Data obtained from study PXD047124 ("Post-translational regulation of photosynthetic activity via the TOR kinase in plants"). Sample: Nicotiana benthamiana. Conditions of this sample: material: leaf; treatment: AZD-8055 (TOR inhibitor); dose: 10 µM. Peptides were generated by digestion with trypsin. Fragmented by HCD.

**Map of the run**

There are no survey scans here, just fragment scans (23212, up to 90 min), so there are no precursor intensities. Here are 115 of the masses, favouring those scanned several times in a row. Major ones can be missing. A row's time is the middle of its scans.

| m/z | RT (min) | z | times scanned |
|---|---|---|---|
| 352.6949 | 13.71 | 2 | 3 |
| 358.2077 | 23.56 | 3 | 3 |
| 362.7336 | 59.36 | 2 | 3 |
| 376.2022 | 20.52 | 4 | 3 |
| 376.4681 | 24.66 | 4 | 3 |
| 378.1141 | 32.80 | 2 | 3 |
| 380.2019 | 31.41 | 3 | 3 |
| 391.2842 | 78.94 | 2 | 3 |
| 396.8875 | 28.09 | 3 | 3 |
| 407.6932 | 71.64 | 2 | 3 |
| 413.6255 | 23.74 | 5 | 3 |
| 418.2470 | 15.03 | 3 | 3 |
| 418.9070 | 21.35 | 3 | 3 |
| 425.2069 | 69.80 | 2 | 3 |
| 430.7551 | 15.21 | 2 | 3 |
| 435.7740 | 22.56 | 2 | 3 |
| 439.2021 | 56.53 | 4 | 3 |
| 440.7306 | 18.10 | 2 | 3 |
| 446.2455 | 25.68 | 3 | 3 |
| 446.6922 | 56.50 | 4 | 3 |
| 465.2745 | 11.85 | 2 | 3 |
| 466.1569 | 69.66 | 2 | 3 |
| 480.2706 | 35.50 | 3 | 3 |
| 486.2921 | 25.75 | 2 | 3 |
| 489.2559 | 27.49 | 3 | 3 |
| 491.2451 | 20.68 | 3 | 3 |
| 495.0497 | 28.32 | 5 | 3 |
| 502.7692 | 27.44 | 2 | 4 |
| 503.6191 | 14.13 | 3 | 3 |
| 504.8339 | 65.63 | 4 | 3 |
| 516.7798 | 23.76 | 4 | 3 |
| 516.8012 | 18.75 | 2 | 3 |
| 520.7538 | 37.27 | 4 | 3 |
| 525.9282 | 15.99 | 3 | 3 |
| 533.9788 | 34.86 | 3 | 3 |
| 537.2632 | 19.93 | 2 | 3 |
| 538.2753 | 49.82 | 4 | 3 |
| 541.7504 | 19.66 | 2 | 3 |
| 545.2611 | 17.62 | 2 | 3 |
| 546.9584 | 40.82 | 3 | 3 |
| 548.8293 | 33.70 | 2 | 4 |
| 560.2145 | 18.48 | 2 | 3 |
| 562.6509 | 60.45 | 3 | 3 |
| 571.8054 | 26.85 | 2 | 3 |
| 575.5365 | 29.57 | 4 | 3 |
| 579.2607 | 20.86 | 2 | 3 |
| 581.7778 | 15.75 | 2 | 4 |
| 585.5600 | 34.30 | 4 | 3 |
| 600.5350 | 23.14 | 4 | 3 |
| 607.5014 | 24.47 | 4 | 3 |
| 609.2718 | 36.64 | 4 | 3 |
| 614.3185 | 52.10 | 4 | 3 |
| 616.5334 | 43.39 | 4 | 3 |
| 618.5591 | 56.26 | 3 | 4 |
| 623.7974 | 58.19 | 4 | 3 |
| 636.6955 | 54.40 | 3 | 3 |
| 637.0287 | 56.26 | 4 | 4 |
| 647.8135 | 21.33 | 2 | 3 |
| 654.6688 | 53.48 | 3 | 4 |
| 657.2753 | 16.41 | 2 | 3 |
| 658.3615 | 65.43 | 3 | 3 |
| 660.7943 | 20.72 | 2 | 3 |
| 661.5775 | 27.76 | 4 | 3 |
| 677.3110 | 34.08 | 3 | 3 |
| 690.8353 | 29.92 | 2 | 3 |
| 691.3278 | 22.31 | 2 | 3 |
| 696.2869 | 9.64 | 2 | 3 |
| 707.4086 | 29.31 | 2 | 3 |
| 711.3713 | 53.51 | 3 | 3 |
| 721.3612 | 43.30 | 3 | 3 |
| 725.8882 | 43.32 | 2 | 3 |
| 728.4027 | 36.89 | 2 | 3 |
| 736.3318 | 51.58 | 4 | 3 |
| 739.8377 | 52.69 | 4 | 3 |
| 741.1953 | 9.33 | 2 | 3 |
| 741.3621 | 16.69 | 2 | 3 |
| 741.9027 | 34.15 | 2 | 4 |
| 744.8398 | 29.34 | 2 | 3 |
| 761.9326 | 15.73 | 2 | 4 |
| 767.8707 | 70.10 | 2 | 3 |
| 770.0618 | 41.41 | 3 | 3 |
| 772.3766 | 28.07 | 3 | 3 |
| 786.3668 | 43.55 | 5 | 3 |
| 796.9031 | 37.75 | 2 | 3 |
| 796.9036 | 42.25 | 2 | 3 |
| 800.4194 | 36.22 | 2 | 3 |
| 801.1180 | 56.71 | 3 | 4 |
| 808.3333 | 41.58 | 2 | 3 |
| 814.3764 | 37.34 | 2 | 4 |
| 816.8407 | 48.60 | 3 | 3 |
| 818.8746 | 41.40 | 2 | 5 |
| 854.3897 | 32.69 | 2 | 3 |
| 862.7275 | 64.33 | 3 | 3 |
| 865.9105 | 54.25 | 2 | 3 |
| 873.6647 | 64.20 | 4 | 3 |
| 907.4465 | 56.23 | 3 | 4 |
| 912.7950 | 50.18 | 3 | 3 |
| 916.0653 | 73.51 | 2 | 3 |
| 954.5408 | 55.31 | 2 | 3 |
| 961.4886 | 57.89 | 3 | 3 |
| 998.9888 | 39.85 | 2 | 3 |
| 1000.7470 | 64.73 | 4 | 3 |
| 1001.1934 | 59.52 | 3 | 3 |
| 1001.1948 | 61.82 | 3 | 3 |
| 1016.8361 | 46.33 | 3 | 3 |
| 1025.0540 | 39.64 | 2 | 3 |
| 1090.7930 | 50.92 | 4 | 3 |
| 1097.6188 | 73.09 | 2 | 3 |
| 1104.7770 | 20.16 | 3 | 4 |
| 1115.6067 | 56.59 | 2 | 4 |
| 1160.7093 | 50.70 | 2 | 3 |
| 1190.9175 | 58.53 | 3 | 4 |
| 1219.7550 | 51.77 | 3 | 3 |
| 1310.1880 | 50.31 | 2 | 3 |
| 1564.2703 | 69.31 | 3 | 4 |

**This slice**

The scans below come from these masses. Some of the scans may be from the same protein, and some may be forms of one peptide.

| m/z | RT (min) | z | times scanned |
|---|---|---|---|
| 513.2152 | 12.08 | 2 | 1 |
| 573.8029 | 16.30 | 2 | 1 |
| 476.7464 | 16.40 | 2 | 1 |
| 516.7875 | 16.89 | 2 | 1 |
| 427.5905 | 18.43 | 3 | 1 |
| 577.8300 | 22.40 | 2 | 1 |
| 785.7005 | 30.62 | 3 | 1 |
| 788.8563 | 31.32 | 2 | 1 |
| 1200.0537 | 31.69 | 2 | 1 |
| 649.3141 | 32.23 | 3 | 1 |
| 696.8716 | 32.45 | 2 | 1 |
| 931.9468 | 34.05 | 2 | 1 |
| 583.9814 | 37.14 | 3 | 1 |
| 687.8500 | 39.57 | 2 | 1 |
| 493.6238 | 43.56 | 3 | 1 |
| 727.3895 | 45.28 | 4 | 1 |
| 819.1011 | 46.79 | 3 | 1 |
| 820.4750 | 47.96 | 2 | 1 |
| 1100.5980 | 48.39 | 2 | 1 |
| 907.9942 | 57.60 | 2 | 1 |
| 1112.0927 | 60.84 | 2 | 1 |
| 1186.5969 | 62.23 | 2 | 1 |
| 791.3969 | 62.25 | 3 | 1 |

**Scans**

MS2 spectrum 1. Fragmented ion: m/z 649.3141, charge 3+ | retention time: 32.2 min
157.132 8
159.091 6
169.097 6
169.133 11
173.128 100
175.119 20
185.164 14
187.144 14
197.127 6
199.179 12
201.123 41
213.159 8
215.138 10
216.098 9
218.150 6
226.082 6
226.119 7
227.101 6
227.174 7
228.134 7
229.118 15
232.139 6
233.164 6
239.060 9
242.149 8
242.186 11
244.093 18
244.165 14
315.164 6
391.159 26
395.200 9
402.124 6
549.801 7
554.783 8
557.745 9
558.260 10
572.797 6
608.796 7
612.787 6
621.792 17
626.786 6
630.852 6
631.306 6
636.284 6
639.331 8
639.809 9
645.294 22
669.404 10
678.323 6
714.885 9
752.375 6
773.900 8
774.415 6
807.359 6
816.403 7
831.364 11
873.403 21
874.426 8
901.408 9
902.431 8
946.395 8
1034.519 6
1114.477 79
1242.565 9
Interpretation: SINEFLKPADGESYYGR, probability 99%
From: Plasminogen activator inhibitor 1 RNA-binding protein-like isoform X1 (LOC104222626, A0A1U7W0P3, Nicotiana sylvestris)
Annotation: 175.119 [y1]; 232.139 [y2]; 395.200 [y3]; 558.260 [y4]; 645.294 [y5]; 831.364 [y7]; 946.395 [y8]; 1114.477 [y10]; 557.745 [y10^2]; 1242.565 [y11]; 621.792 [y11^2]; 678.323 [y12^2]; 816.403 [y14^2]; 873.403 [y15^2]; 201.123 [b2]; 315.164 [b3]; 612.787 [y11-H2O^2]; 173.128 [a2]; 169.097 [int(PA)]; 216.098 [int(NE-CO)]; 226.082 [int(NE-H2O)]; 228.134 [int(IN)]; 242.186 [int(LK)]; 244.093 [int(NE)]; 391.159 [int(NEF)]

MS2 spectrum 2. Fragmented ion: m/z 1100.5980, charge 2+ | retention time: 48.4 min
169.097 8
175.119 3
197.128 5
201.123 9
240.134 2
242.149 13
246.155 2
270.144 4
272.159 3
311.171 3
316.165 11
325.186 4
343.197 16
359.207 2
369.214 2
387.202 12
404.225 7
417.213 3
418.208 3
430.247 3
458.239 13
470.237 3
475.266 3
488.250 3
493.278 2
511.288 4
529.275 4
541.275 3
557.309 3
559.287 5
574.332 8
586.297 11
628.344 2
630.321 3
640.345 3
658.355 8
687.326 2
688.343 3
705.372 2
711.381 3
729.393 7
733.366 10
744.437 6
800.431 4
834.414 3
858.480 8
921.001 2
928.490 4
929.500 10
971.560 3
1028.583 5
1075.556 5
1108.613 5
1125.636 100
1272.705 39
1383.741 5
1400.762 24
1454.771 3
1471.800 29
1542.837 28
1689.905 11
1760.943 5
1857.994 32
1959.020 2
Interpretation: AAVTPAFAAQFPGLNGLGLSAAR, probability 99%
From: Germin-like protein (LOC104212873, A0A1U7VE07, Nicotiana sylvestris)
Annotation: 175.119 [y1]; 246.155 [y2]; 404.225 [y4]; 574.332 [y6]; 744.437 [y8]; 858.480 [y9]; 971.560 [y10]; 1028.583 [y11]; 1125.636 [y12]; 1272.705 [y13]; 1400.762 [y14]; 1471.800 [y15]; 1542.837 [y16]; 1689.905 [y17]; 1760.943 [y18]; 1857.994 [y19]; 929.500 [y19^2]; 242.149 [b3]; 343.197 [b4]; 511.288 [b6]; 658.355 [b7]; 729.393 [b8]; 800.431 [b9]; 928.490 [b10]; 1075.556 [b11]; 387.202 [y4-NH3]; 557.309 [y6-NH3]; 1108.613 [y12-NH3]; 628.344 [y13-NH3^2]; 1383.741 [y14-NH3]; 1454.771 [y15-NH3]; 325.186 [b4-H2O]; 493.278 [b6-H2O]; 640.345 [b7-H2O]; 711.381 [b8-H2O]; 169.097 [int(PA)]; 201.123 [int(VT)]; 270.144 [int(TPA)]; 272.159 [int(AVT)]; 316.165 [int(PAF)]; 369.214 [int(AVTP)]; 417.213 [int(TPAF)]; 418.208 [int(FAAQ)]; 458.239 [int(PAFAA)]; 586.297 [int(PAFAAQ)]

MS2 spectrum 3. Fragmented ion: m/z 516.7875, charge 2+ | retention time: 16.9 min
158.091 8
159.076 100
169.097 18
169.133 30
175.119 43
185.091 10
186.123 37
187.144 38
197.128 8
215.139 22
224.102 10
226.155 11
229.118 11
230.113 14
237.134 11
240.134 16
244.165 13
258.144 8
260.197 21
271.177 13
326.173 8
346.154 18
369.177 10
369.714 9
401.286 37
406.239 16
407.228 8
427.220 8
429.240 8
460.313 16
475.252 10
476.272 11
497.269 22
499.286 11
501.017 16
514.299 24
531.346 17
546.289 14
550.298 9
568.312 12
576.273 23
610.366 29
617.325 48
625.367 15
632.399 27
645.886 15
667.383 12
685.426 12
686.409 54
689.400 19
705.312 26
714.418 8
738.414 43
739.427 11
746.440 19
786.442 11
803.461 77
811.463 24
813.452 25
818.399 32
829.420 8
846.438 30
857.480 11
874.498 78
Interpretation: SAAGNTASIIK, probability 99%
From: Germin-like protein (LOC104212873, A0A1U7VE07, Nicotiana sylvestris)
Annotation: 260.197 [y2]; 460.313 [y4]; 531.346 [y5]; 632.399 [y6]; 746.440 [y7]; 803.461 [y8]; 874.498 [y9]; 159.076 [b2]; 230.113 [b3]; 786.442 [y8-NH3]; 857.480 [y9-NH3]; 429.240 [y9-NH3^2]

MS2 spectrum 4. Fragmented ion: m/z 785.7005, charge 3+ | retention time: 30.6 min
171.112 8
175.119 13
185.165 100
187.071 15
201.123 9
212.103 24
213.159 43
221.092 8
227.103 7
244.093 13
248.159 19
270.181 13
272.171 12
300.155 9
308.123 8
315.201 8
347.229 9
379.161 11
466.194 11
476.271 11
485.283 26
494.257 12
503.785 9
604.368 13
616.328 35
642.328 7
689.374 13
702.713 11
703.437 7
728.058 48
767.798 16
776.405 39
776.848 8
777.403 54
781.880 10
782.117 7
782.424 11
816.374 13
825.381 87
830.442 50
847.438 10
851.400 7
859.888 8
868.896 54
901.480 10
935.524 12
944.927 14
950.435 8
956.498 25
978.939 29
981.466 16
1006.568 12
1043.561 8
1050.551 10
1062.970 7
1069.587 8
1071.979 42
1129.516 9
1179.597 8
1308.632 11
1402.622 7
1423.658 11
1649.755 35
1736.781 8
Interpretation: no peptide assigned

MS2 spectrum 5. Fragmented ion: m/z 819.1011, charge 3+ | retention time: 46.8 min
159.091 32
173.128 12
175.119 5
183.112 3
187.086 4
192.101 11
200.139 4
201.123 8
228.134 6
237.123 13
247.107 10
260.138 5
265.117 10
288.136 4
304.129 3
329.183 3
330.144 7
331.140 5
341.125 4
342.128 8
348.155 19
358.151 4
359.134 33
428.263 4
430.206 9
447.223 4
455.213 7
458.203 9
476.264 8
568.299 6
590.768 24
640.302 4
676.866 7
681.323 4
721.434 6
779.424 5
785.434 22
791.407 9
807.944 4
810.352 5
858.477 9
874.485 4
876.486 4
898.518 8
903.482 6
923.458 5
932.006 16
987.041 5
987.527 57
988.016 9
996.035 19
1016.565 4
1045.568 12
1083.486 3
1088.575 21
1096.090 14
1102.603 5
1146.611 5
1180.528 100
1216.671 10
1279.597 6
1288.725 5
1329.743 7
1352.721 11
Interpretation: YTTVQFTGEVLKTPVSLDMLGR, probability 99%
From: Vacuolar proton pump subunit B (LOC107805728, A0A1S4B8V7, Nicotiana tabacum)
Annotation: 175.119 [y1]; 476.264 [y4]; 791.407 [y7]; 987.527 [y9]; 1088.575 [y10]; 1216.671 [y11]; 1329.743 [y12]; 807.944 [y15^2]; 858.477 [y16^2]; 932.006 [y17^2]; 996.035 [y18^2]; 1045.568 [y19^2]; 1096.090 [y20^2]; 1146.611 [y21^2]; 265.117 [b2]; 247.107 [b2-H2O]; 348.155 [b3-H2O]; 447.223 [b4-H2O]; 237.123 [a2]; 329.183 [int(TVQ)]

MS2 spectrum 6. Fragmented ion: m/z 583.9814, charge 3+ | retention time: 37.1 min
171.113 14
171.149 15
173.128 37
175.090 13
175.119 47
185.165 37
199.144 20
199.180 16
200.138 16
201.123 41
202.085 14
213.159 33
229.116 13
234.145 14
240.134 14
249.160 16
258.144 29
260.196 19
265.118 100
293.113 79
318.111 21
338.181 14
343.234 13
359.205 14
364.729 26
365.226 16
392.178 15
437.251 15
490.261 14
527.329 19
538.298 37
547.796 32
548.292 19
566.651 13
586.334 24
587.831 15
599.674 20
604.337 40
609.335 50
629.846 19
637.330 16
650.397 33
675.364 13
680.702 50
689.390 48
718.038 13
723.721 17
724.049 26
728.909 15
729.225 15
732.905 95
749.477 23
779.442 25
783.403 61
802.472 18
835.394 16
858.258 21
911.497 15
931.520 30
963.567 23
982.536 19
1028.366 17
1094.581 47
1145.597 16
Interpretation: YEVVLYAKPFAYASK isolated at M+1, probability 99%
From: Extensin-2-like (LOC104216312, A0A1U7VE43, Nicotiana sylvestris)
Annotation: 234.145 [y2]; 783.403 [y7]; 911.497 [y8]; 982.536 [y9]; 1145.597 [y10]; 629.846 [y11^2]; 728.909 [y13^2]; 293.113 [b2]; 392.178 [b3]; 604.337 [b5]; 265.118 [a2]

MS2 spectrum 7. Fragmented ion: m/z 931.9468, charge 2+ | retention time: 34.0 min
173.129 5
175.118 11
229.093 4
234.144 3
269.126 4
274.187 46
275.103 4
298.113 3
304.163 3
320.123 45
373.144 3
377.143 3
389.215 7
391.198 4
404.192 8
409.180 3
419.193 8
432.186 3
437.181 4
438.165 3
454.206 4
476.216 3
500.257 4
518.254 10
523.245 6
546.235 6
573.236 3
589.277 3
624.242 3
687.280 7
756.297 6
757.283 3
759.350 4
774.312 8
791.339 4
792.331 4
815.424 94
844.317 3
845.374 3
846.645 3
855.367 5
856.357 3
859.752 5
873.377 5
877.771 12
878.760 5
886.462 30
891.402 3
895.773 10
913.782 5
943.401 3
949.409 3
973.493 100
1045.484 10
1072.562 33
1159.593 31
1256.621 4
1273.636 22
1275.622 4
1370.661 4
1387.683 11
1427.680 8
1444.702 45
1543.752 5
Interpretation: DGFVGNNSVSAPSIEDVR, probability 99%
From: Plasminogen activator inhibitor 1 RNA-binding protein-like isoform X1 (LOC104222626, A0A1U7W0P3, Nicotiana sylvestris)
Annotation: 175.118 [y1]; 274.187 [y2]; 389.215 [y3]; 518.254 [y4]; 815.424 [y7]; 886.462 [y8]; 973.493 [y9]; 1072.562 [y10]; 1159.593 [y11]; 1273.636 [y12]; 1387.683 [y13]; 1444.702 [y14]; 320.123 [b3]; 419.193 [b4]; 476.216 [b5]; 1256.621 [y12-NH3]; 1370.661 [y13-NH3]; 1427.680 [y14-NH3]; 873.377 [b9-NH3]; 391.198 [a4]; 229.093 [int(NN)]; 304.163 [int(GFV)]; 373.144 [int(GNNS)]

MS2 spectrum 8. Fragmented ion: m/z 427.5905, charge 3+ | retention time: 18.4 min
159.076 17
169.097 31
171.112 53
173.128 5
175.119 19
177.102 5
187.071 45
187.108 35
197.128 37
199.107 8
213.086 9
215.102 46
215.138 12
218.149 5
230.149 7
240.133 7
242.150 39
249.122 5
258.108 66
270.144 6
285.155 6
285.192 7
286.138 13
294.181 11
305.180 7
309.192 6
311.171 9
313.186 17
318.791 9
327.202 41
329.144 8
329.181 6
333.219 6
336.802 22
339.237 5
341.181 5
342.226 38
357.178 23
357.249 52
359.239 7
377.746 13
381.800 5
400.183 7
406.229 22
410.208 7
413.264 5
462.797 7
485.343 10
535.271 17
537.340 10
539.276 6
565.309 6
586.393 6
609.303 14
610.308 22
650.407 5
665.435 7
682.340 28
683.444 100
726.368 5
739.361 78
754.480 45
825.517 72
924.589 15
Interpretation: VDAAVAAPTKPLK, probability 75%
Annotation: 357.249 [y3]; 485.343 [y4]; 586.393 [y5]; 683.444 [y6]; 342.226 [y6^2]; 754.480 [y7]; 377.746 [y7^2]; 825.517 [y8]; 413.264 [y8^2]; 924.589 [y9]; 462.797 [y9^2]; 215.102 [b2]; 286.138 [b3]; 357.178 [b4]; 339.237 [y3-H2O]; 665.435 [y6-H2O]; 333.219 [y6-H2O^2]; 187.108 [a2]; 329.181 [a4]; 240.133 [int(AAP)]; 242.150 [int(AAV)]; 258.108 [int(DAA)]; 270.144 [int(APT)]; 309.192 [int(PTK-H2O)]; 313.186 [int(AAVA)]; 327.202 [int(PTK)]; 341.181 [int(AAPT)]; 537.340 [int(PTKPL)]

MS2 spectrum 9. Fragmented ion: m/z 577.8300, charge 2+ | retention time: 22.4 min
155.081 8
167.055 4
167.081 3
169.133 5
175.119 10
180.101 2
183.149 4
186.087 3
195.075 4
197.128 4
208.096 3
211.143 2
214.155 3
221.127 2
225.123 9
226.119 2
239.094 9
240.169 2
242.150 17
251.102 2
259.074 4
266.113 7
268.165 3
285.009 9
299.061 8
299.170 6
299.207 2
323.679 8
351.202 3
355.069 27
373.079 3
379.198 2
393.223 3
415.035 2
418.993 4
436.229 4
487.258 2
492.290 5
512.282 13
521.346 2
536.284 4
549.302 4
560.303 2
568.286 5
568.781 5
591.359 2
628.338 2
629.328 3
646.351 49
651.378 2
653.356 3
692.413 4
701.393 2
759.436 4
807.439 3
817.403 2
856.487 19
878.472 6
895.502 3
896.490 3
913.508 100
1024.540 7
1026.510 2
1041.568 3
Interpretation: IQGPLPSTVSR, probability 99%
From: Cell wall hydroxyproline-rich glycoprotein (LOC104211192, A0A1U7V0K1, Nicotiana sylvestris)
Annotation: 175.119 [y1]; 549.302 [y5]; 646.351 [y6]; 323.679 [y6^2]; 759.436 [y7]; 856.487 [y8]; 913.508 [y9]; 1041.568 [y10]; 242.150 [b2]; 299.170 [b3]; 628.338 [y6-H2O]; 629.328 [y6-NH3]; 895.502 [y9-H2O]; 896.490 [y9-NH3]; 1024.540 [y10-NH3]; 512.282 [y10-H2O^2]; 225.123 [b2-NH3]; 379.198 [b4-NH3]; 214.155 [a2]; 155.081 [int(GP)]; 183.149 [int(PL-CO)]; 186.087 [int(QG)]; 211.143 [int(PL)]; 268.165 [int(GPL)]
Probably co-isolated: QM(+15.99)ADTVVFAR (2+), giving 393.223 [y3]; 492.290 [y4]; 591.359 [y5]; 692.413 [y6]; 807.439 [y7]; 878.472 [y8]

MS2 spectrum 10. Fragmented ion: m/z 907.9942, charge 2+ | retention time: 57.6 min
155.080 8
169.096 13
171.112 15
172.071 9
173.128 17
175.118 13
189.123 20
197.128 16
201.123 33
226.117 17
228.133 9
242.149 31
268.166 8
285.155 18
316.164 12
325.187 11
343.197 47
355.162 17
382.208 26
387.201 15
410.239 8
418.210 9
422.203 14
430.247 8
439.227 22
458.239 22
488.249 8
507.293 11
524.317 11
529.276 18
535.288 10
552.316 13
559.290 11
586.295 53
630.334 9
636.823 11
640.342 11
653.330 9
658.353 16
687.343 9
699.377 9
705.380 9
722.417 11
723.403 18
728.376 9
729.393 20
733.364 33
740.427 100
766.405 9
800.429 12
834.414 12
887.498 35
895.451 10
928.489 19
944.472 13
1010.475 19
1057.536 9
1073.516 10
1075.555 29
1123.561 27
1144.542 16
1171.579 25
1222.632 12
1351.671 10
Relative to scan 2, the neutral mass is about 385.21 Da lighter. Recurring here: that scan's b3, b4, b7, b8, b9, b10 and b11. Moved by the same mass: that scan's y6 to 189.123 (y2 here), y12 to 740.427 (y8 here), y13 to 887.498 (y9 here).
Interpretation: AAVTPAFAAQFPGLNGLGL, probability 90%
From: Germin-like protein (LOC104212873, A0A1U7VE07, Nicotiana sylvestris)
Annotation: 189.123 [y2]; 740.427 [y8]; 887.498 [y9]; 242.149 [b3]; 343.197 [b4]; 658.353 [b7]; 729.393 [b8]; 800.429 [b9]; 928.489 [b10]; 1075.555 [b11]; 171.112 [y2-H2O]; 723.403 [y8-NH3]; 325.187 [b4-H2O]; 640.342 [b7-H2O]; 1057.536 [b11-H2O]; 228.133 [int(GLG)]; 268.166 [int(PGL)]; 285.155 [int(GLN)]; 316.164 [int(PAF)]; 382.208 [int(PGLN)]; 387.201 [int(PAFA)]; 418.210 [int(FAAQ)]; 439.227 [int(PGLNG)]; 458.239 [int(PAFAA)]; 552.316 [int(PGLNGL)]; 586.295 [int(PAFAAQ)]

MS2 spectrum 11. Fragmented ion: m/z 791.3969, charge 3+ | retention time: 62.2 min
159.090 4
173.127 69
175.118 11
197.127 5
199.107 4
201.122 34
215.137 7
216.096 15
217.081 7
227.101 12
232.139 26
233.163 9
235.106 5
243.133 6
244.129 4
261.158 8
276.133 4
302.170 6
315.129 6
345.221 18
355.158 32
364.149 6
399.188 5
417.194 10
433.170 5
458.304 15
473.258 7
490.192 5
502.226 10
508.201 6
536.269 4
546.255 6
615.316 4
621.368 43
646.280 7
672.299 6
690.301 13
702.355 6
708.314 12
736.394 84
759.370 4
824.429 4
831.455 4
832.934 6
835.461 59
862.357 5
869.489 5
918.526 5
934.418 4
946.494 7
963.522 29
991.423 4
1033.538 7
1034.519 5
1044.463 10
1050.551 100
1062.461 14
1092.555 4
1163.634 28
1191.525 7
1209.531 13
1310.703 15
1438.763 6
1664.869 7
Interpretation: SITDFGSPEQFLSQVDYLLGR, probability 99%
From: Oxygen-evolving enhancer protein 2-2, chloroplastic (PSBP2, P18212, Nicotiana tabacum) (or a close relative)
Annotation: 175.118 [y1]; 232.139 [y2]; 345.221 [y3]; 458.304 [y4]; 621.368 [y5]; 736.394 [y6]; 835.461 [y7]; 963.522 [y8]; 1050.551 [y9]; 1163.634 [y10]; 1310.703 [y11]; 1438.763 [y12]; 1664.869 [y14]; 832.934 [y14^2]; 201.122 [b2]; 302.170 [b3]; 417.194 [b4]; 708.314 [b7]; 934.418 [b9]; 1062.461 [b10]; 1209.531 [b11]; 946.494 [y8-NH3]; 473.258 [y8-H2O^2]; 1033.538 [y9-NH3]; 824.429 [y14-NH3^2]; 399.188 [b4-H2O]; 546.255 [b5-H2O]; 690.301 [b7-H2O]; 1044.463 [b10-H2O]; 1191.525 [b11-H2O]; 173.127 [a2]; 197.127 [int(IT-H2O)]; 199.107 [int(PE-CO)]; 215.137 [int(IT)]; 216.096 [int(SQ)]; 217.081 [int(TD)]; 227.101 [int(PE)]; 233.163 [int(FL-CO)]; 261.158 [int(FL)]; 276.133 [int(QF)]; 355.158 [int(PEQ)]; 364.149 [int(TDF)]; 502.226 [int(PEQF)]

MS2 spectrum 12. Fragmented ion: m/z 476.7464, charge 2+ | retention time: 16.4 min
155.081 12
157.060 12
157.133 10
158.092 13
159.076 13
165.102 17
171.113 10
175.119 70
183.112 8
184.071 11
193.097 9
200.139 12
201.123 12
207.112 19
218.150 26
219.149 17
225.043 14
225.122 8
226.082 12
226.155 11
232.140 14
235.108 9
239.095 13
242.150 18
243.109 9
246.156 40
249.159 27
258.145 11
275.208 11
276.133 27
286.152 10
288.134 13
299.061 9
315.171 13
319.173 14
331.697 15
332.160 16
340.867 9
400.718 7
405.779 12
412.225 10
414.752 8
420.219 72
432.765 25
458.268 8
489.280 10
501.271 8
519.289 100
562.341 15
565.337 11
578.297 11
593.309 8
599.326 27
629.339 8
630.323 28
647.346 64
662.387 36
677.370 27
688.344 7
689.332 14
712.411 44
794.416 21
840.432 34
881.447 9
Interpretation: ASFQVTSGR, probability 99%
From: AP-2 complex subunit mu isoform X1 (LOC104231043, A0A1U7X709, Nicotiana sylvestris)
Annotation: 175.119 [y1]; 232.140 [y2]; 319.173 [y3]; 420.219 [y4]; 519.289 [y5]; 647.346 [y6]; 794.416 [y7]; 881.447 [y8]; 159.076 [b2]; 158.092 [y1-NH3]; 629.339 [y6-H2O]; 630.323 [y6-NH3]; 315.171 [y6-H2O^2]; 288.134 [b3-H2O]

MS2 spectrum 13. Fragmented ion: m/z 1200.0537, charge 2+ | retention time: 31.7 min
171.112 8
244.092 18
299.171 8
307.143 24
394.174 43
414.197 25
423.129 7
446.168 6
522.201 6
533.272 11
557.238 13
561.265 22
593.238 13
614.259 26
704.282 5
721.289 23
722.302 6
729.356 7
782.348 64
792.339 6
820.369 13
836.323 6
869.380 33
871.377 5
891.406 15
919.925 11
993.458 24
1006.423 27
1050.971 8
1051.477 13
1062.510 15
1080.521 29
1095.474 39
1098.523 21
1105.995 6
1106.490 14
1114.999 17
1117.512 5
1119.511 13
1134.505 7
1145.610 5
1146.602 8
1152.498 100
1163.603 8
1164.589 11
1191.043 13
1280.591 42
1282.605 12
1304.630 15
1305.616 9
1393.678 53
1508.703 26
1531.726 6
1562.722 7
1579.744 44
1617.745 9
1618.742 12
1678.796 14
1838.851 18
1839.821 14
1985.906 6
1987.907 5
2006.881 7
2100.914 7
Interpretation: AVQDFC(+57.02)VADLKGPESPAGYSC(+57.02)K, probability 99%
From: Germin-like protein (LOC104212873, A0A1U7VE07, Nicotiana sylvestris)
Annotation: 307.143 [y2]; 394.174 [y3]; 557.238 [y4]; 614.259 [y5]; 782.348 [y7]; 869.380 [y8]; 1095.474 [y10]; 1152.498 [y11]; 1280.591 [y12]; 1393.678 [y13]; 1508.703 [y14]; 1579.744 [y15]; 1678.796 [y16]; 1838.851 [y17]; 919.925 [y17^2]; 1985.906 [y18]; 993.458 [y18^2]; 2100.914 [y19]; 1050.971 [y19^2]; 1114.999 [y20^2]; 171.112 [b2]; 299.171 [b3]; 414.197 [b4]; 561.265 [b5]; 721.289 [b6]; 820.369 [b7]; 891.406 [b8]; 1006.423 [b9]; 1119.511 [b10]; 1304.630 [b12]; 1617.745 [b15]; 1562.722 [y15-NH3]; 1105.995 [y20-H2O^2]; 1106.490 [y20-NH3^2]; 1987.907 [b19-H2O]; 533.272 [a5]; 1191.043 [precursor-H2O^2]; 244.092 [int(QD)]; 423.129 [int(DFC(+57.02))]; 446.168 [int(C(+57.02)VAD)]; 522.201 [int(DFC(+57.02)V)]; 1051.477 [y19^2 13C]; 1618.742 [b15 13C]

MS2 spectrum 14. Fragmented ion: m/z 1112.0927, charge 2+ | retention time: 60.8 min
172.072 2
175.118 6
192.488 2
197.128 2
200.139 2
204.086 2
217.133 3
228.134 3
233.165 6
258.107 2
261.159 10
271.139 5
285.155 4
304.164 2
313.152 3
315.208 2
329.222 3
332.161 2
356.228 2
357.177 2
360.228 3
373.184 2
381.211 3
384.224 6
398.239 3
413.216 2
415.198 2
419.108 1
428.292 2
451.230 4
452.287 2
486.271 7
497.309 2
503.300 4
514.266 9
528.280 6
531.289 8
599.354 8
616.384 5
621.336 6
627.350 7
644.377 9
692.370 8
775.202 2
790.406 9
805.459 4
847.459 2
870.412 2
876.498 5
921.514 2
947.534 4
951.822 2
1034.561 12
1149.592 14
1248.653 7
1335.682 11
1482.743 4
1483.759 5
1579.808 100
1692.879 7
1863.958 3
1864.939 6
Interpretation: LFVGNLPFSVDSAALAGLFER, probability 99%
From: 29 kDa ribonucleoprotein B, chloroplastic (Q08937, Nicotiana sylvestris)
Annotation: 175.118 [y1]; 304.164 [y2]; 451.230 [y3]; 621.336 [y5]; 692.370 [y6]; 805.459 [y7]; 876.498 [y8]; 947.534 [y9]; 1034.561 [y10]; 1149.592 [y11]; 1248.653 [y12]; 1335.682 [y13]; 1482.743 [y14]; 1579.808 [y15]; 790.406 [y15^2]; 1692.879 [y16]; 1863.958 [y18]; 261.159 [b2]; 360.228 [b3]; 531.289 [b5]; 644.377 [b6]; 514.266 [b5-NH3]; 627.350 [b6-NH3]; 233.165 [a2]; 503.300 [a5]; 616.384 [a6]; 172.072 [int(GN)]; 200.139 [int(NL-CO)]; 228.134 [int(NL)]; 271.139 [int(VGN)]; 285.155 [int(GNL)]; 332.161 [int(PFS)]; 384.224 [int(VGNL)]; 1483.759 [y14 13C]

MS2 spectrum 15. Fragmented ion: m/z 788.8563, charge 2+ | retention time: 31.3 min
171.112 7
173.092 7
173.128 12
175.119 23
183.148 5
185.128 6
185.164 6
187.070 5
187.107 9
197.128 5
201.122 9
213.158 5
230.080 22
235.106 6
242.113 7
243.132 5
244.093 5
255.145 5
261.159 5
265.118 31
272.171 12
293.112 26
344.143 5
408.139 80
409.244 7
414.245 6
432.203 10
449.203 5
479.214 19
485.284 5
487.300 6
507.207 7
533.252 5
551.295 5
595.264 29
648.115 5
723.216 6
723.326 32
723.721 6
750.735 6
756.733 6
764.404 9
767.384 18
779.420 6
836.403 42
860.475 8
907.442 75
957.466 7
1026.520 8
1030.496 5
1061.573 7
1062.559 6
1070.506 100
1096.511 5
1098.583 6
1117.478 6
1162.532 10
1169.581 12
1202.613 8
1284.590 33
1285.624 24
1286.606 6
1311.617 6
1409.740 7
Interpretation: YEDVYALQYC(+57.02)PR, probability 99%
From: Nb cell deth marker (cdm, D4IHB9, Nicotiana benthamiana)
Annotation: 175.119 [y1]; 272.171 [y2]; 432.203 [y3]; 595.264 [y4]; 723.326 [y5]; 836.403 [y6]; 907.442 [y7]; 1070.506 [y8]; 1169.581 [y9]; 1284.590 [y10]; 293.112 [b2]; 408.139 [b3]; 507.207 [b4]; 255.145 [y2-NH3]; 265.118 [a2]; 479.214 [a4]; 185.128 [int(AL)]; 235.106 [int(YA)]; 344.143 [int(EDV)]; 449.203 [int(DVYA)]

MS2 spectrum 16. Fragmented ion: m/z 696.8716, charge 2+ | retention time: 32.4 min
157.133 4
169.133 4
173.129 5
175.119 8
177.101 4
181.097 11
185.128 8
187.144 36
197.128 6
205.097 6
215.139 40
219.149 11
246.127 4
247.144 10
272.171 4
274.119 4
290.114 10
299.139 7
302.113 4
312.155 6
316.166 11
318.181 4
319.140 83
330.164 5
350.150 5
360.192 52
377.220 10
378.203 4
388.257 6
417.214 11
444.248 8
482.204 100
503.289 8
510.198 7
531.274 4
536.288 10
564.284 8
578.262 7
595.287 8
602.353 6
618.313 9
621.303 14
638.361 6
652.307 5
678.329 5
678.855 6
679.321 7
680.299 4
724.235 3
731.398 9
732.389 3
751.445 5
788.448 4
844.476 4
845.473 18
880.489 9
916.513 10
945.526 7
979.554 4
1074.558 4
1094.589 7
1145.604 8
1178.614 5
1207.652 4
Interpretation: LTDFAGSVVN(+0.98)GALK, probability 98%
From: Chaperone protein DnaJ (LOC107828423, A0A1S4DCN5, Nicotiana tabacum)
Annotation: 388.257 [y4]; 503.289 [y5]; 602.353 [y6]; 788.448 [y8]; 845.473 [y9]; 916.513 [y10]; 1178.614 [y12]; 215.139 [b2]; 330.164 [b3]; 197.128 [b2-H2O]; 312.155 [b3-H2O]; 187.144 [a2]

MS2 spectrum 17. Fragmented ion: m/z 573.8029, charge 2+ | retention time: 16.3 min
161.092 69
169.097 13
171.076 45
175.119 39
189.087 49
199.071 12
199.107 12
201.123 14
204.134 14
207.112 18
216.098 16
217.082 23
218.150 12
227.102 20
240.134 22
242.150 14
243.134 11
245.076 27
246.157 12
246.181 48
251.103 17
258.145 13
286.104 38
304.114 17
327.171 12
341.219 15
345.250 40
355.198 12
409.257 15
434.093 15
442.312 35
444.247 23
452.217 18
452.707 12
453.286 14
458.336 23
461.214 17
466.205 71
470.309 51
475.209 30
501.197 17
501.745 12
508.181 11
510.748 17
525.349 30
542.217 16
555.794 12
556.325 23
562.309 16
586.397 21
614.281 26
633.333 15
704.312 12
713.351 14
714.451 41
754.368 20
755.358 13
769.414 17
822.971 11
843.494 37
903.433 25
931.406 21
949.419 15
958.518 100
Interpretation: STDEQQIVVK, probability 99%
From: Replication protein A 14 kDa subunit B-like (LOC104216216, A0A1U7V8Z9, Nicotiana sylvestris)
Annotation: 246.181 [y2]; 345.250 [y3]; 458.336 [y4]; 586.397 [y5]; 714.451 [y6]; 843.494 [y7]; 958.518 [y8]; 189.087 [b2]; 304.114 [b3]; 171.076 [b2-H2O]; 286.104 [b3-H2O]; 161.092 [a2]; 341.219 [int(QIV)]; 501.197 [int(DEQQ)]

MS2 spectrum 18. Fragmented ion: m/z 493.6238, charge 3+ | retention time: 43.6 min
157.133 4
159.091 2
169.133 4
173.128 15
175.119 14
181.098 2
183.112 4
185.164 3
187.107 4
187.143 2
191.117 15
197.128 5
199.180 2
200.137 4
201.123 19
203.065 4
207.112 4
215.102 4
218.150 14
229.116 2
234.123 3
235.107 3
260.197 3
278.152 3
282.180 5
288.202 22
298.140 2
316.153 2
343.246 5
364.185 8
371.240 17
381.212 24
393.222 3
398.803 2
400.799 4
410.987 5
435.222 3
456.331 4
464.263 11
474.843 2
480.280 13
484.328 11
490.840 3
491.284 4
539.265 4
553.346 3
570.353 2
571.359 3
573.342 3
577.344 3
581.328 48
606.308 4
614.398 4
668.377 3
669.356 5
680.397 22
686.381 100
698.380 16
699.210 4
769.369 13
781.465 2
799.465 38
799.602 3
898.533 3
Interpretation: RTILSDLVTVYAK, probability 99%
From: RNA helicase (LOC107821343, A0A1S4CPU2, Nicotiana tabacum)
Annotation: 218.150 [y2]; 381.212 [y3]; 480.280 [y4]; 581.328 [y5]; 680.397 [y6]; 371.240 [b3]; 484.328 [b4]; 571.359 [b5]; 686.381 [b6]; 799.465 [b7]; 898.533 [b8]; 200.137 [y2-H2O]; 201.123 [y2-NH3]; 364.185 [y3-NH3]; 553.346 [b5-H2O]; 668.377 [b6-H2O]; 669.356 [b6-NH3]; 491.284 [b9-H2O^2]; 343.246 [a3]; 456.331 [a4]; 203.065 [int(SD)]; 207.112 [int(YA-CO)]; 229.116 [int(DL)]; 235.107 [int(YA)]; 435.222 [int(TVYA)]

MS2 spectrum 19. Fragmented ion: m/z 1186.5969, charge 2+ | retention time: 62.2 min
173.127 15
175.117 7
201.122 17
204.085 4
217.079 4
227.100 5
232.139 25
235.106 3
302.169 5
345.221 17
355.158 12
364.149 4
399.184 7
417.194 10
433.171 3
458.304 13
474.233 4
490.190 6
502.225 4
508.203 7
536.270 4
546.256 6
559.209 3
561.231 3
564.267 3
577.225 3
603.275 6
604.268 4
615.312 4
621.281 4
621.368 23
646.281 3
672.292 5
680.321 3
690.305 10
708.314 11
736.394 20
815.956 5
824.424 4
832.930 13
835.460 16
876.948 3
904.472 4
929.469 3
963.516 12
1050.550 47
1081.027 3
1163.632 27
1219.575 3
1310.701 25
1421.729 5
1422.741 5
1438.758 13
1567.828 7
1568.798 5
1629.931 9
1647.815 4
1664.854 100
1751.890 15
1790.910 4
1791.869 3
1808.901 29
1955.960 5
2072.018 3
The same neutral mass as scan 11, at another charge and at about the same time. The peaks in common include that scan's y7, y8, y9, y10, y11, y12, y14 and y14^2.
Interpretation: SITDFGSPEQFLSQVDYLLGR, probability 99%
From: Oxygen-evolving enhancer protein 2-2, chloroplastic (PSBP2, P18212, Nicotiana tabacum) (or a close relative)
Annotation: 175.117 [y1]; 232.139 [y2]; 345.221 [y3]; 458.304 [y4]; 621.368 [y5]; 736.394 [y6]; 835.460 [y7]; 963.516 [y8]; 1050.550 [y9]; 1163.632 [y10]; 1310.701 [y11]; 1438.758 [y12]; 1664.854 [y14]; 832.930 [y14^2]; 1751.890 [y15]; 1808.901 [y16]; 1955.960 [y17]; 201.122 [b2]; 302.169 [b3]; 417.194 [b4]; 564.267 [b5]; 621.281 [b6]; 708.314 [b7]; 1421.729 [y12-NH3]; 1647.815 [y14-NH3]; 824.424 [y14-NH3^2]; 1790.910 [y16-H2O]; 1791.869 [y16-NH3]; 399.184 [b4-H2O]; 546.256 [b5-H2O]; 603.275 [b6-H2O]; 690.305 [b7-H2O]; 173.127 [a2]; 536.270 [a5]; 680.321 [a7]; 217.079 [int(TD)]; 227.100 [int(PE)]; 355.158 [int(PEQ)]; 364.149 [int(TDF)]; 502.225 [int(PEQF)]; 615.312 [int(PEQFL)]; 1422.741 [y12-NH3 13C]

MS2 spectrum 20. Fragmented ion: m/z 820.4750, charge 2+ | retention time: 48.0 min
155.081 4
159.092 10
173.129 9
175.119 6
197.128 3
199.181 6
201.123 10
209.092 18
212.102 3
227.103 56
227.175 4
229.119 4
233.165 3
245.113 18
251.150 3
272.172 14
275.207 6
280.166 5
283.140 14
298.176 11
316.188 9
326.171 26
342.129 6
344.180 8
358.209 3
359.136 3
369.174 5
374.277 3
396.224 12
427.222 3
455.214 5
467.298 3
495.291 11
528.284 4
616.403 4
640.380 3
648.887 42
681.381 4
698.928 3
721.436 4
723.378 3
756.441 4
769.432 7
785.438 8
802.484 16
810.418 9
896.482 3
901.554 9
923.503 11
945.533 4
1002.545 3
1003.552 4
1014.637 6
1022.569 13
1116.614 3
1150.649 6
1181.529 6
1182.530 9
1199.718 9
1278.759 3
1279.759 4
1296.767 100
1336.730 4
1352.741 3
Interpretation: (+42.01)-TTVPGQLVWEIVKK, probability 99%
From: 60S ribosomal protein L28-1-like (LOC104231253, A0A1U7WYY1, Nicotiana sylvestris)
Annotation: 275.207 [y2]; 374.277 [y3]; 616.403 [y5]; 802.484 [y6]; 901.554 [y7]; 1014.637 [y8]; 1199.718 [y10]; 1296.767 [y11]; 648.887 [y11^2]; 245.113 [b2]; 344.180 [b3]; 1278.759 [y11-H2O]; 640.380 [y11-NH3^2]; 227.103 [b2-H2O]; 326.171 [b3-H2O]; 316.188 [a3]; 155.081 [int(PG)]; 173.129 [int(TV-CO)]; 197.128 [int(VP)]; 201.123 [int(TV)]; 280.166 [int(TVP-H2O)]; 283.140 [int(PGQ)]; 298.176 [int(TVP)]; 396.224 [int(PGQL)]; 495.291 [int(PGQLV)]; 528.284 [int(LVWE)]; 159.092 [imm W]; 1279.759 [y11-H2O 13C]

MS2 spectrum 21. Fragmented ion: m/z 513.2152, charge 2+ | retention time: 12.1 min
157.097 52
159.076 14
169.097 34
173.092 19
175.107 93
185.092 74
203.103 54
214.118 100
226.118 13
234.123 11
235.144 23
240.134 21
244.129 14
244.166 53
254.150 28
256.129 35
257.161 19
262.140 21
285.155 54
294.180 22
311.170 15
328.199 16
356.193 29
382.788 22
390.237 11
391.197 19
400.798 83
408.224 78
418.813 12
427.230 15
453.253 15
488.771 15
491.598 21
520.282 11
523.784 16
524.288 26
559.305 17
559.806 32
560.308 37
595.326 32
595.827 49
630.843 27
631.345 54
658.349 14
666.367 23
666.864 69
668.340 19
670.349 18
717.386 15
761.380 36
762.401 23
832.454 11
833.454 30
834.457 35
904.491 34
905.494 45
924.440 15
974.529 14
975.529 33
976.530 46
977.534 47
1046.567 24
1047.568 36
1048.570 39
Interpretation: no peptide assigned

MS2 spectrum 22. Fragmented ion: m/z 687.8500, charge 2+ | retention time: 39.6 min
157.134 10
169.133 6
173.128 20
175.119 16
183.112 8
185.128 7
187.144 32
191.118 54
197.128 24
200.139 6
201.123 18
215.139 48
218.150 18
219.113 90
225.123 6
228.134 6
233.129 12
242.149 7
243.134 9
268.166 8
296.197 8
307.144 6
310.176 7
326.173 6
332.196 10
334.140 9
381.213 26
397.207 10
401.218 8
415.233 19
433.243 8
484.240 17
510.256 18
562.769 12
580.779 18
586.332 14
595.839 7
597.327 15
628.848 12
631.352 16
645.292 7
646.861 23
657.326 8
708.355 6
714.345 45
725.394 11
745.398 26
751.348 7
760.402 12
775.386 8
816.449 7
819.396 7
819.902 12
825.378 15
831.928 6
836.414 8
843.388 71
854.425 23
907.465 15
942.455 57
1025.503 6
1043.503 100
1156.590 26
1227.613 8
Interpretation: none found

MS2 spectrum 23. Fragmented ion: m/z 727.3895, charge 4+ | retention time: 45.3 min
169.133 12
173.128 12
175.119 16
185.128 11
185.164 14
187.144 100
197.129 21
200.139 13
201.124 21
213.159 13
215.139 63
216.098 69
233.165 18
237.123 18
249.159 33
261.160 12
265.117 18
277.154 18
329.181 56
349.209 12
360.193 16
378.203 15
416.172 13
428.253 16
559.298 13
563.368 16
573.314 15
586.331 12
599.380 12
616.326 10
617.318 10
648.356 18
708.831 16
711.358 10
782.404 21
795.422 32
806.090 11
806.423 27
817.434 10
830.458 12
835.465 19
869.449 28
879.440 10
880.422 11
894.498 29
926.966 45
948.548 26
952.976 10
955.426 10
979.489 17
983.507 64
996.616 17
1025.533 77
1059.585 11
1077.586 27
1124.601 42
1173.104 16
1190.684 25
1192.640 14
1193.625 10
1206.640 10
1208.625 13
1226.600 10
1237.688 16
Interpretation: ITYIAPAGHYSLNDTVLELEFQGVKK, probability 90%
From: V-type proton ATPase catalytic subunit A (LOC104219046, A0A1U7W155, Nicotiana sylvestris)
Annotation: 835.465 [y7]; 948.548 [y8]; 1077.586 [y9]; 1190.684 [y10]; 1124.601 [y20^2]; 1173.104 [y21^2]; 782.404 [y21^3]; 1208.625 [y22^2]; 806.090 [y22^3]; 215.139 [b2]; 378.203 [b3]; 1059.585 [y9-H2O]; 983.507 [y17-NH3^2]; 197.129 [b2-H2O]; 360.193 [b3-H2O]; 187.144 [a2]; 806.423 [y22^3 13C]
Probably co-isolated: TNLVMVFGEITTK (2+), giving 216.098 [b2]; 329.181 [b3]; 349.209 [y3]; 428.253 [b4]; 648.356 [y6]; 795.422 [y7]; 1025.533 [y9]; 1237.688 [y11]

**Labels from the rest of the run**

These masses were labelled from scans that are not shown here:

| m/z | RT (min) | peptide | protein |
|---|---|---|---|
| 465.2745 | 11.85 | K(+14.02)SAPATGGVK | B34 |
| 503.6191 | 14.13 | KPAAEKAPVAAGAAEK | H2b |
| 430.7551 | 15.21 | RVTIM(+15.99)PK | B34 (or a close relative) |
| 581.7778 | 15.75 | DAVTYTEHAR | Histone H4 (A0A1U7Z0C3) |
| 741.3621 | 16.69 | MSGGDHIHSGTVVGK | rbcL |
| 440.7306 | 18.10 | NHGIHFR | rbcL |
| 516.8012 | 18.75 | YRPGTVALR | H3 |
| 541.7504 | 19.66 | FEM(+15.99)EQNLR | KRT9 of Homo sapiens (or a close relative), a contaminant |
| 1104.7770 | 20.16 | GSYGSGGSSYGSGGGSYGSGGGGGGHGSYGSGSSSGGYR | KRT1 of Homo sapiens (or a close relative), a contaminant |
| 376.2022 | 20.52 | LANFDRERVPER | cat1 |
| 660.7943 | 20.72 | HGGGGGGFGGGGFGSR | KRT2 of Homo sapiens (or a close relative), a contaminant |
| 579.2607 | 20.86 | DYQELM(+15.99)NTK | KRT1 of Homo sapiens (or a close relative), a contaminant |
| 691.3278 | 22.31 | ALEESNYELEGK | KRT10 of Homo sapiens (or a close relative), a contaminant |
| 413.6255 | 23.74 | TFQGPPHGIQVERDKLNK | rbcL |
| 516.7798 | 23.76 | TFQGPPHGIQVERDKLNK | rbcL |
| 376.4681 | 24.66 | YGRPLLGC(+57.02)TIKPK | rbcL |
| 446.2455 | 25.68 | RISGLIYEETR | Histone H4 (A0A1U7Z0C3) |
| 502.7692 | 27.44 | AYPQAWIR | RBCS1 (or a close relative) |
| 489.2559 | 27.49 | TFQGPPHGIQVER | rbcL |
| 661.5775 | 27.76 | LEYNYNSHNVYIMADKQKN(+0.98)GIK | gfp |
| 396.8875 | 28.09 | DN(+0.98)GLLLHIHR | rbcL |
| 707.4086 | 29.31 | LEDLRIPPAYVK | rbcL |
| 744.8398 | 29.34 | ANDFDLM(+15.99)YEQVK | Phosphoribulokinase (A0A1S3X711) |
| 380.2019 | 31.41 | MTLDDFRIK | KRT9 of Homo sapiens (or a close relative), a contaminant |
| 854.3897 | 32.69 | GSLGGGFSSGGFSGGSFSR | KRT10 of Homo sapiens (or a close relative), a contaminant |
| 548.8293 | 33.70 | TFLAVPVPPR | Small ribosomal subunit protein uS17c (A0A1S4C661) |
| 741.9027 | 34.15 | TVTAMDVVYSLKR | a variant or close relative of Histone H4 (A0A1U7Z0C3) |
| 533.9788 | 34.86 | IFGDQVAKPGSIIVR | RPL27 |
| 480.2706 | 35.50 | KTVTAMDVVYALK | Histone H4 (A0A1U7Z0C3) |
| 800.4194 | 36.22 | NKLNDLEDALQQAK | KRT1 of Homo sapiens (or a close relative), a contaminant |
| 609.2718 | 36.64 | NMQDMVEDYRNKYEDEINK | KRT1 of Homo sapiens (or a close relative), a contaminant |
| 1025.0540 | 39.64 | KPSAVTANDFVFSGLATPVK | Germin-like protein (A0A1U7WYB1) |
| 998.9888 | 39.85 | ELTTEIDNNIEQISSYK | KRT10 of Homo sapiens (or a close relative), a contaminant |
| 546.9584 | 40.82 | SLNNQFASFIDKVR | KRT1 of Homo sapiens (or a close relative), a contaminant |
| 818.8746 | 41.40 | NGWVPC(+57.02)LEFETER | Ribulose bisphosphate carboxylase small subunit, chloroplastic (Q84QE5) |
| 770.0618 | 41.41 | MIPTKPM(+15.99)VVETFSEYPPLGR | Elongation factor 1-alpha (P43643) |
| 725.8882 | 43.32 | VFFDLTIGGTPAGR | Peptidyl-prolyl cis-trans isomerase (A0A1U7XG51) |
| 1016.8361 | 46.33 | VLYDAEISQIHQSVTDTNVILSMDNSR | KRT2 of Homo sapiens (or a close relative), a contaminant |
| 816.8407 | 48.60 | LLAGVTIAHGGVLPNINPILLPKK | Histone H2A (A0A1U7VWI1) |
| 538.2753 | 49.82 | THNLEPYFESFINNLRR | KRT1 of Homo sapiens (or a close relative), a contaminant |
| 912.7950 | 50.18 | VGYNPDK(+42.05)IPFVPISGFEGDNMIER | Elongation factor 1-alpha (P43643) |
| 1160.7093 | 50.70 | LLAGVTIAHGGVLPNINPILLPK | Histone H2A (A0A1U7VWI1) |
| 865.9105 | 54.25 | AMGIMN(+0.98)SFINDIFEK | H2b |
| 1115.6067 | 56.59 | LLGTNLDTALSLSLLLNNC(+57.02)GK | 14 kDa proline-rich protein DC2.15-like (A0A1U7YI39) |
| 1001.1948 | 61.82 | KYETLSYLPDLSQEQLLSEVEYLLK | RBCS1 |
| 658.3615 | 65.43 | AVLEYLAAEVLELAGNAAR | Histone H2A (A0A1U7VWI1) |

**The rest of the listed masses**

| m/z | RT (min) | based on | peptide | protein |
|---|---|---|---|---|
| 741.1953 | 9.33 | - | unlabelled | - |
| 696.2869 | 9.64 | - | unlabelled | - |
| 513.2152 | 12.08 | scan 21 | unlabelled | - |
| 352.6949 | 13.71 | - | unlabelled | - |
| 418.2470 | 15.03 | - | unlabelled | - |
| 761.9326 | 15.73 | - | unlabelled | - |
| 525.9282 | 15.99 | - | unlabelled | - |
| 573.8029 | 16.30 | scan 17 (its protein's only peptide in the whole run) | STDEQQIVVK | Replication protein A 14 kDa subunit B-like (A0A1U7V8Z9) (rests on one peptide) |
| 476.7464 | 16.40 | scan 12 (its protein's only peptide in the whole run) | ASFQVTSGR | AP-2 complex subunit mu isoform X1 (A0A1U7X709) (rests on one peptide) |
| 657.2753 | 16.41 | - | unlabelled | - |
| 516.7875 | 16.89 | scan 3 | SAAGNTASIIK | Germin-like protein (A0A1U7VE07) |
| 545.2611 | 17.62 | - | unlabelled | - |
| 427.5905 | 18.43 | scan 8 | VDAAVAAPTKPLK (uncertain) | - |
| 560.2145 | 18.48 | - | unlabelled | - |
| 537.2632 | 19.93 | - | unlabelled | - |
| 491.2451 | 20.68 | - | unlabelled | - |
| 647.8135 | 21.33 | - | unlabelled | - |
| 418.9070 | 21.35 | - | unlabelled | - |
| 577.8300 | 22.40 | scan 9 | IQGPLPSTVSR | Cell wall hydroxyproline-rich glycoprotein (A0A1U7V0K1) |
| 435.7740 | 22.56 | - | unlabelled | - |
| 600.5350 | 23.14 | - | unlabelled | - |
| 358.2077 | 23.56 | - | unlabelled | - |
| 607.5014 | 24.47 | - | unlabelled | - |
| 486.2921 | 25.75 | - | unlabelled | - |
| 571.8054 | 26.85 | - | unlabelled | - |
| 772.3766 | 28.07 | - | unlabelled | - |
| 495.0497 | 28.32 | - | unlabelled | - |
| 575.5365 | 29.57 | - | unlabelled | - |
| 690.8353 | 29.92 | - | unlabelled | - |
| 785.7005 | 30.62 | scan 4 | unlabelled | - |
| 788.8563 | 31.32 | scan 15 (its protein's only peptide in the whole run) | YEDVYALQYC(+57.02)PR | cdm (rests on one peptide) |
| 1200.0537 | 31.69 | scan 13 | AVQDFC(+57.02)VADLKGPESPAGYSC(+57.02)K | Germin-like protein (A0A1U7VE07) |
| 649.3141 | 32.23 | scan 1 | SINEFLKPADGESYYGR | Plasminogen activator inhibitor 1 RNA-binding protein-like isoform X1 (A0A1U7W0P3) |
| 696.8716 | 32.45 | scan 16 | LTDFAGSVVN(+0.98)GALK | Chaperone protein DnaJ (A0A1S4DCN5) |
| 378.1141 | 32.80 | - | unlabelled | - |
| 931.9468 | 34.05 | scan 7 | DGFVGNNSVSAPSIEDVR | Plasminogen activator inhibitor 1 RNA-binding protein-like isoform X1 (A0A1U7W0P3) |
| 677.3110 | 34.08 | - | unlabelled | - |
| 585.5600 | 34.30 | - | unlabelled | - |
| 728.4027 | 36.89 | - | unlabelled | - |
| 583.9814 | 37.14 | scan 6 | YEVVLYAKPFAYASK isolated at M+1 | Extensin-2-like (A0A1U7VE43) |
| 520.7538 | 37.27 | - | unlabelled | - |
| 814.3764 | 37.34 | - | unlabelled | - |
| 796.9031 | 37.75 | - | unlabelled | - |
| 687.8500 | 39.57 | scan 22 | unlabelled | - |
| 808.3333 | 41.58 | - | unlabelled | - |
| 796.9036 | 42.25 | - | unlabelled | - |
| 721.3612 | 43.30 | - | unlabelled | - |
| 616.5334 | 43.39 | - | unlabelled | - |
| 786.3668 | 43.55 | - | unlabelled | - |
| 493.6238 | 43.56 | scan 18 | RTILSDLVTVYAK | RNA helicase (A0A1S4CPU2) |
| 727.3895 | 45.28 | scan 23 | ITYIAPAGHYSLNDTVLELEFQGVKK | V-type proton ATPase catalytic subunit A (A0A1U7W155) |
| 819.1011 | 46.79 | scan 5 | YTTVQFTGEVLKTPVSLDMLGR | Vacuolar proton pump subunit B (A0A1S4B8V7) |
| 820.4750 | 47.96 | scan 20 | (+42.01)-TTVPGQLVWEIVKK | 60S ribosomal protein L28-1-like (A0A1U7WYY1) |
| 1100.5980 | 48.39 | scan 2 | AAVTPAFAAQFPGLNGLGLSAAR | Germin-like protein (A0A1U7VE07) |
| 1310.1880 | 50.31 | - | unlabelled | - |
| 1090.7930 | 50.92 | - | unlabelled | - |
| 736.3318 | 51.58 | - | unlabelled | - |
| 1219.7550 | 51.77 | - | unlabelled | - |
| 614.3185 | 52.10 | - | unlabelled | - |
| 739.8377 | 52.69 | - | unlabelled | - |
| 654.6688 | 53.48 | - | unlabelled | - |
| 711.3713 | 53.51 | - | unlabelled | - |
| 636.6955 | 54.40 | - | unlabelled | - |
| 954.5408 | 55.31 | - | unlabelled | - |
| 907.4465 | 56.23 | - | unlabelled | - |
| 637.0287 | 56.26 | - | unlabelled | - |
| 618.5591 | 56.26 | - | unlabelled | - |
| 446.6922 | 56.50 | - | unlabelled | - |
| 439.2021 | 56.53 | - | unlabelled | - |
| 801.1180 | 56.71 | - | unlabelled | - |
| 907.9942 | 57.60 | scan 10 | AAVTPAFAAQFPGLNGLGL | Germin-like protein (A0A1U7VE07) |
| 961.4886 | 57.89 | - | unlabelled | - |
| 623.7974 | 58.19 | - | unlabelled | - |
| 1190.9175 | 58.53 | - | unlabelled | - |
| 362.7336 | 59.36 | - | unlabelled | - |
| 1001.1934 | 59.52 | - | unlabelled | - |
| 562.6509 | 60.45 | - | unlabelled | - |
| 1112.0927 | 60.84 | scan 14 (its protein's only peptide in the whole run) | LFVGNLPFSVDSAALAGLFER | 29 kDa ribonucleoprotein B, chloroplastic (Q08937) (rests on one peptide) |
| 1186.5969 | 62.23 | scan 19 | SITDFGSPEQFLSQVDYLLGR | PSBP2 (or a close relative) |
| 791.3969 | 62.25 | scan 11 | SITDFGSPEQFLSQVDYLLGR | PSBP2 (or a close relative) |
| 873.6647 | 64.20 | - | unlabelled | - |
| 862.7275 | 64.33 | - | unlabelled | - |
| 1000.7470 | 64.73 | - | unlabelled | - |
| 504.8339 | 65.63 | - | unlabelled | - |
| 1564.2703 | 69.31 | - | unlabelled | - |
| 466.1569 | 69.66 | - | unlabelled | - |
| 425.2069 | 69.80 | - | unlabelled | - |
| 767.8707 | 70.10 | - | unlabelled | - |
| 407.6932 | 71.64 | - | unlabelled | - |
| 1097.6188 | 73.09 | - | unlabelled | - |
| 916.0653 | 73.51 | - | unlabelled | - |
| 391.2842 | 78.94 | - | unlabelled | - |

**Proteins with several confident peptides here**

- Scans 1 and 7: 2 peptides of Plasminogen activator inhibitor 1 RNA-binding protein-like isoform X1 (LOC104222626, A0A1U7W0P3, Nicotiana sylvestris). These scans cover residues 302-318 and 331-348 of its 356 residues.
- Scans 2, 3, 10 and 13: 4 peptides of Germin-like protein (LOC104212873, A0A1U7VE07, Nicotiana sylvestris). These scans cover residues 18-39 and 55-88 of its 208 residues.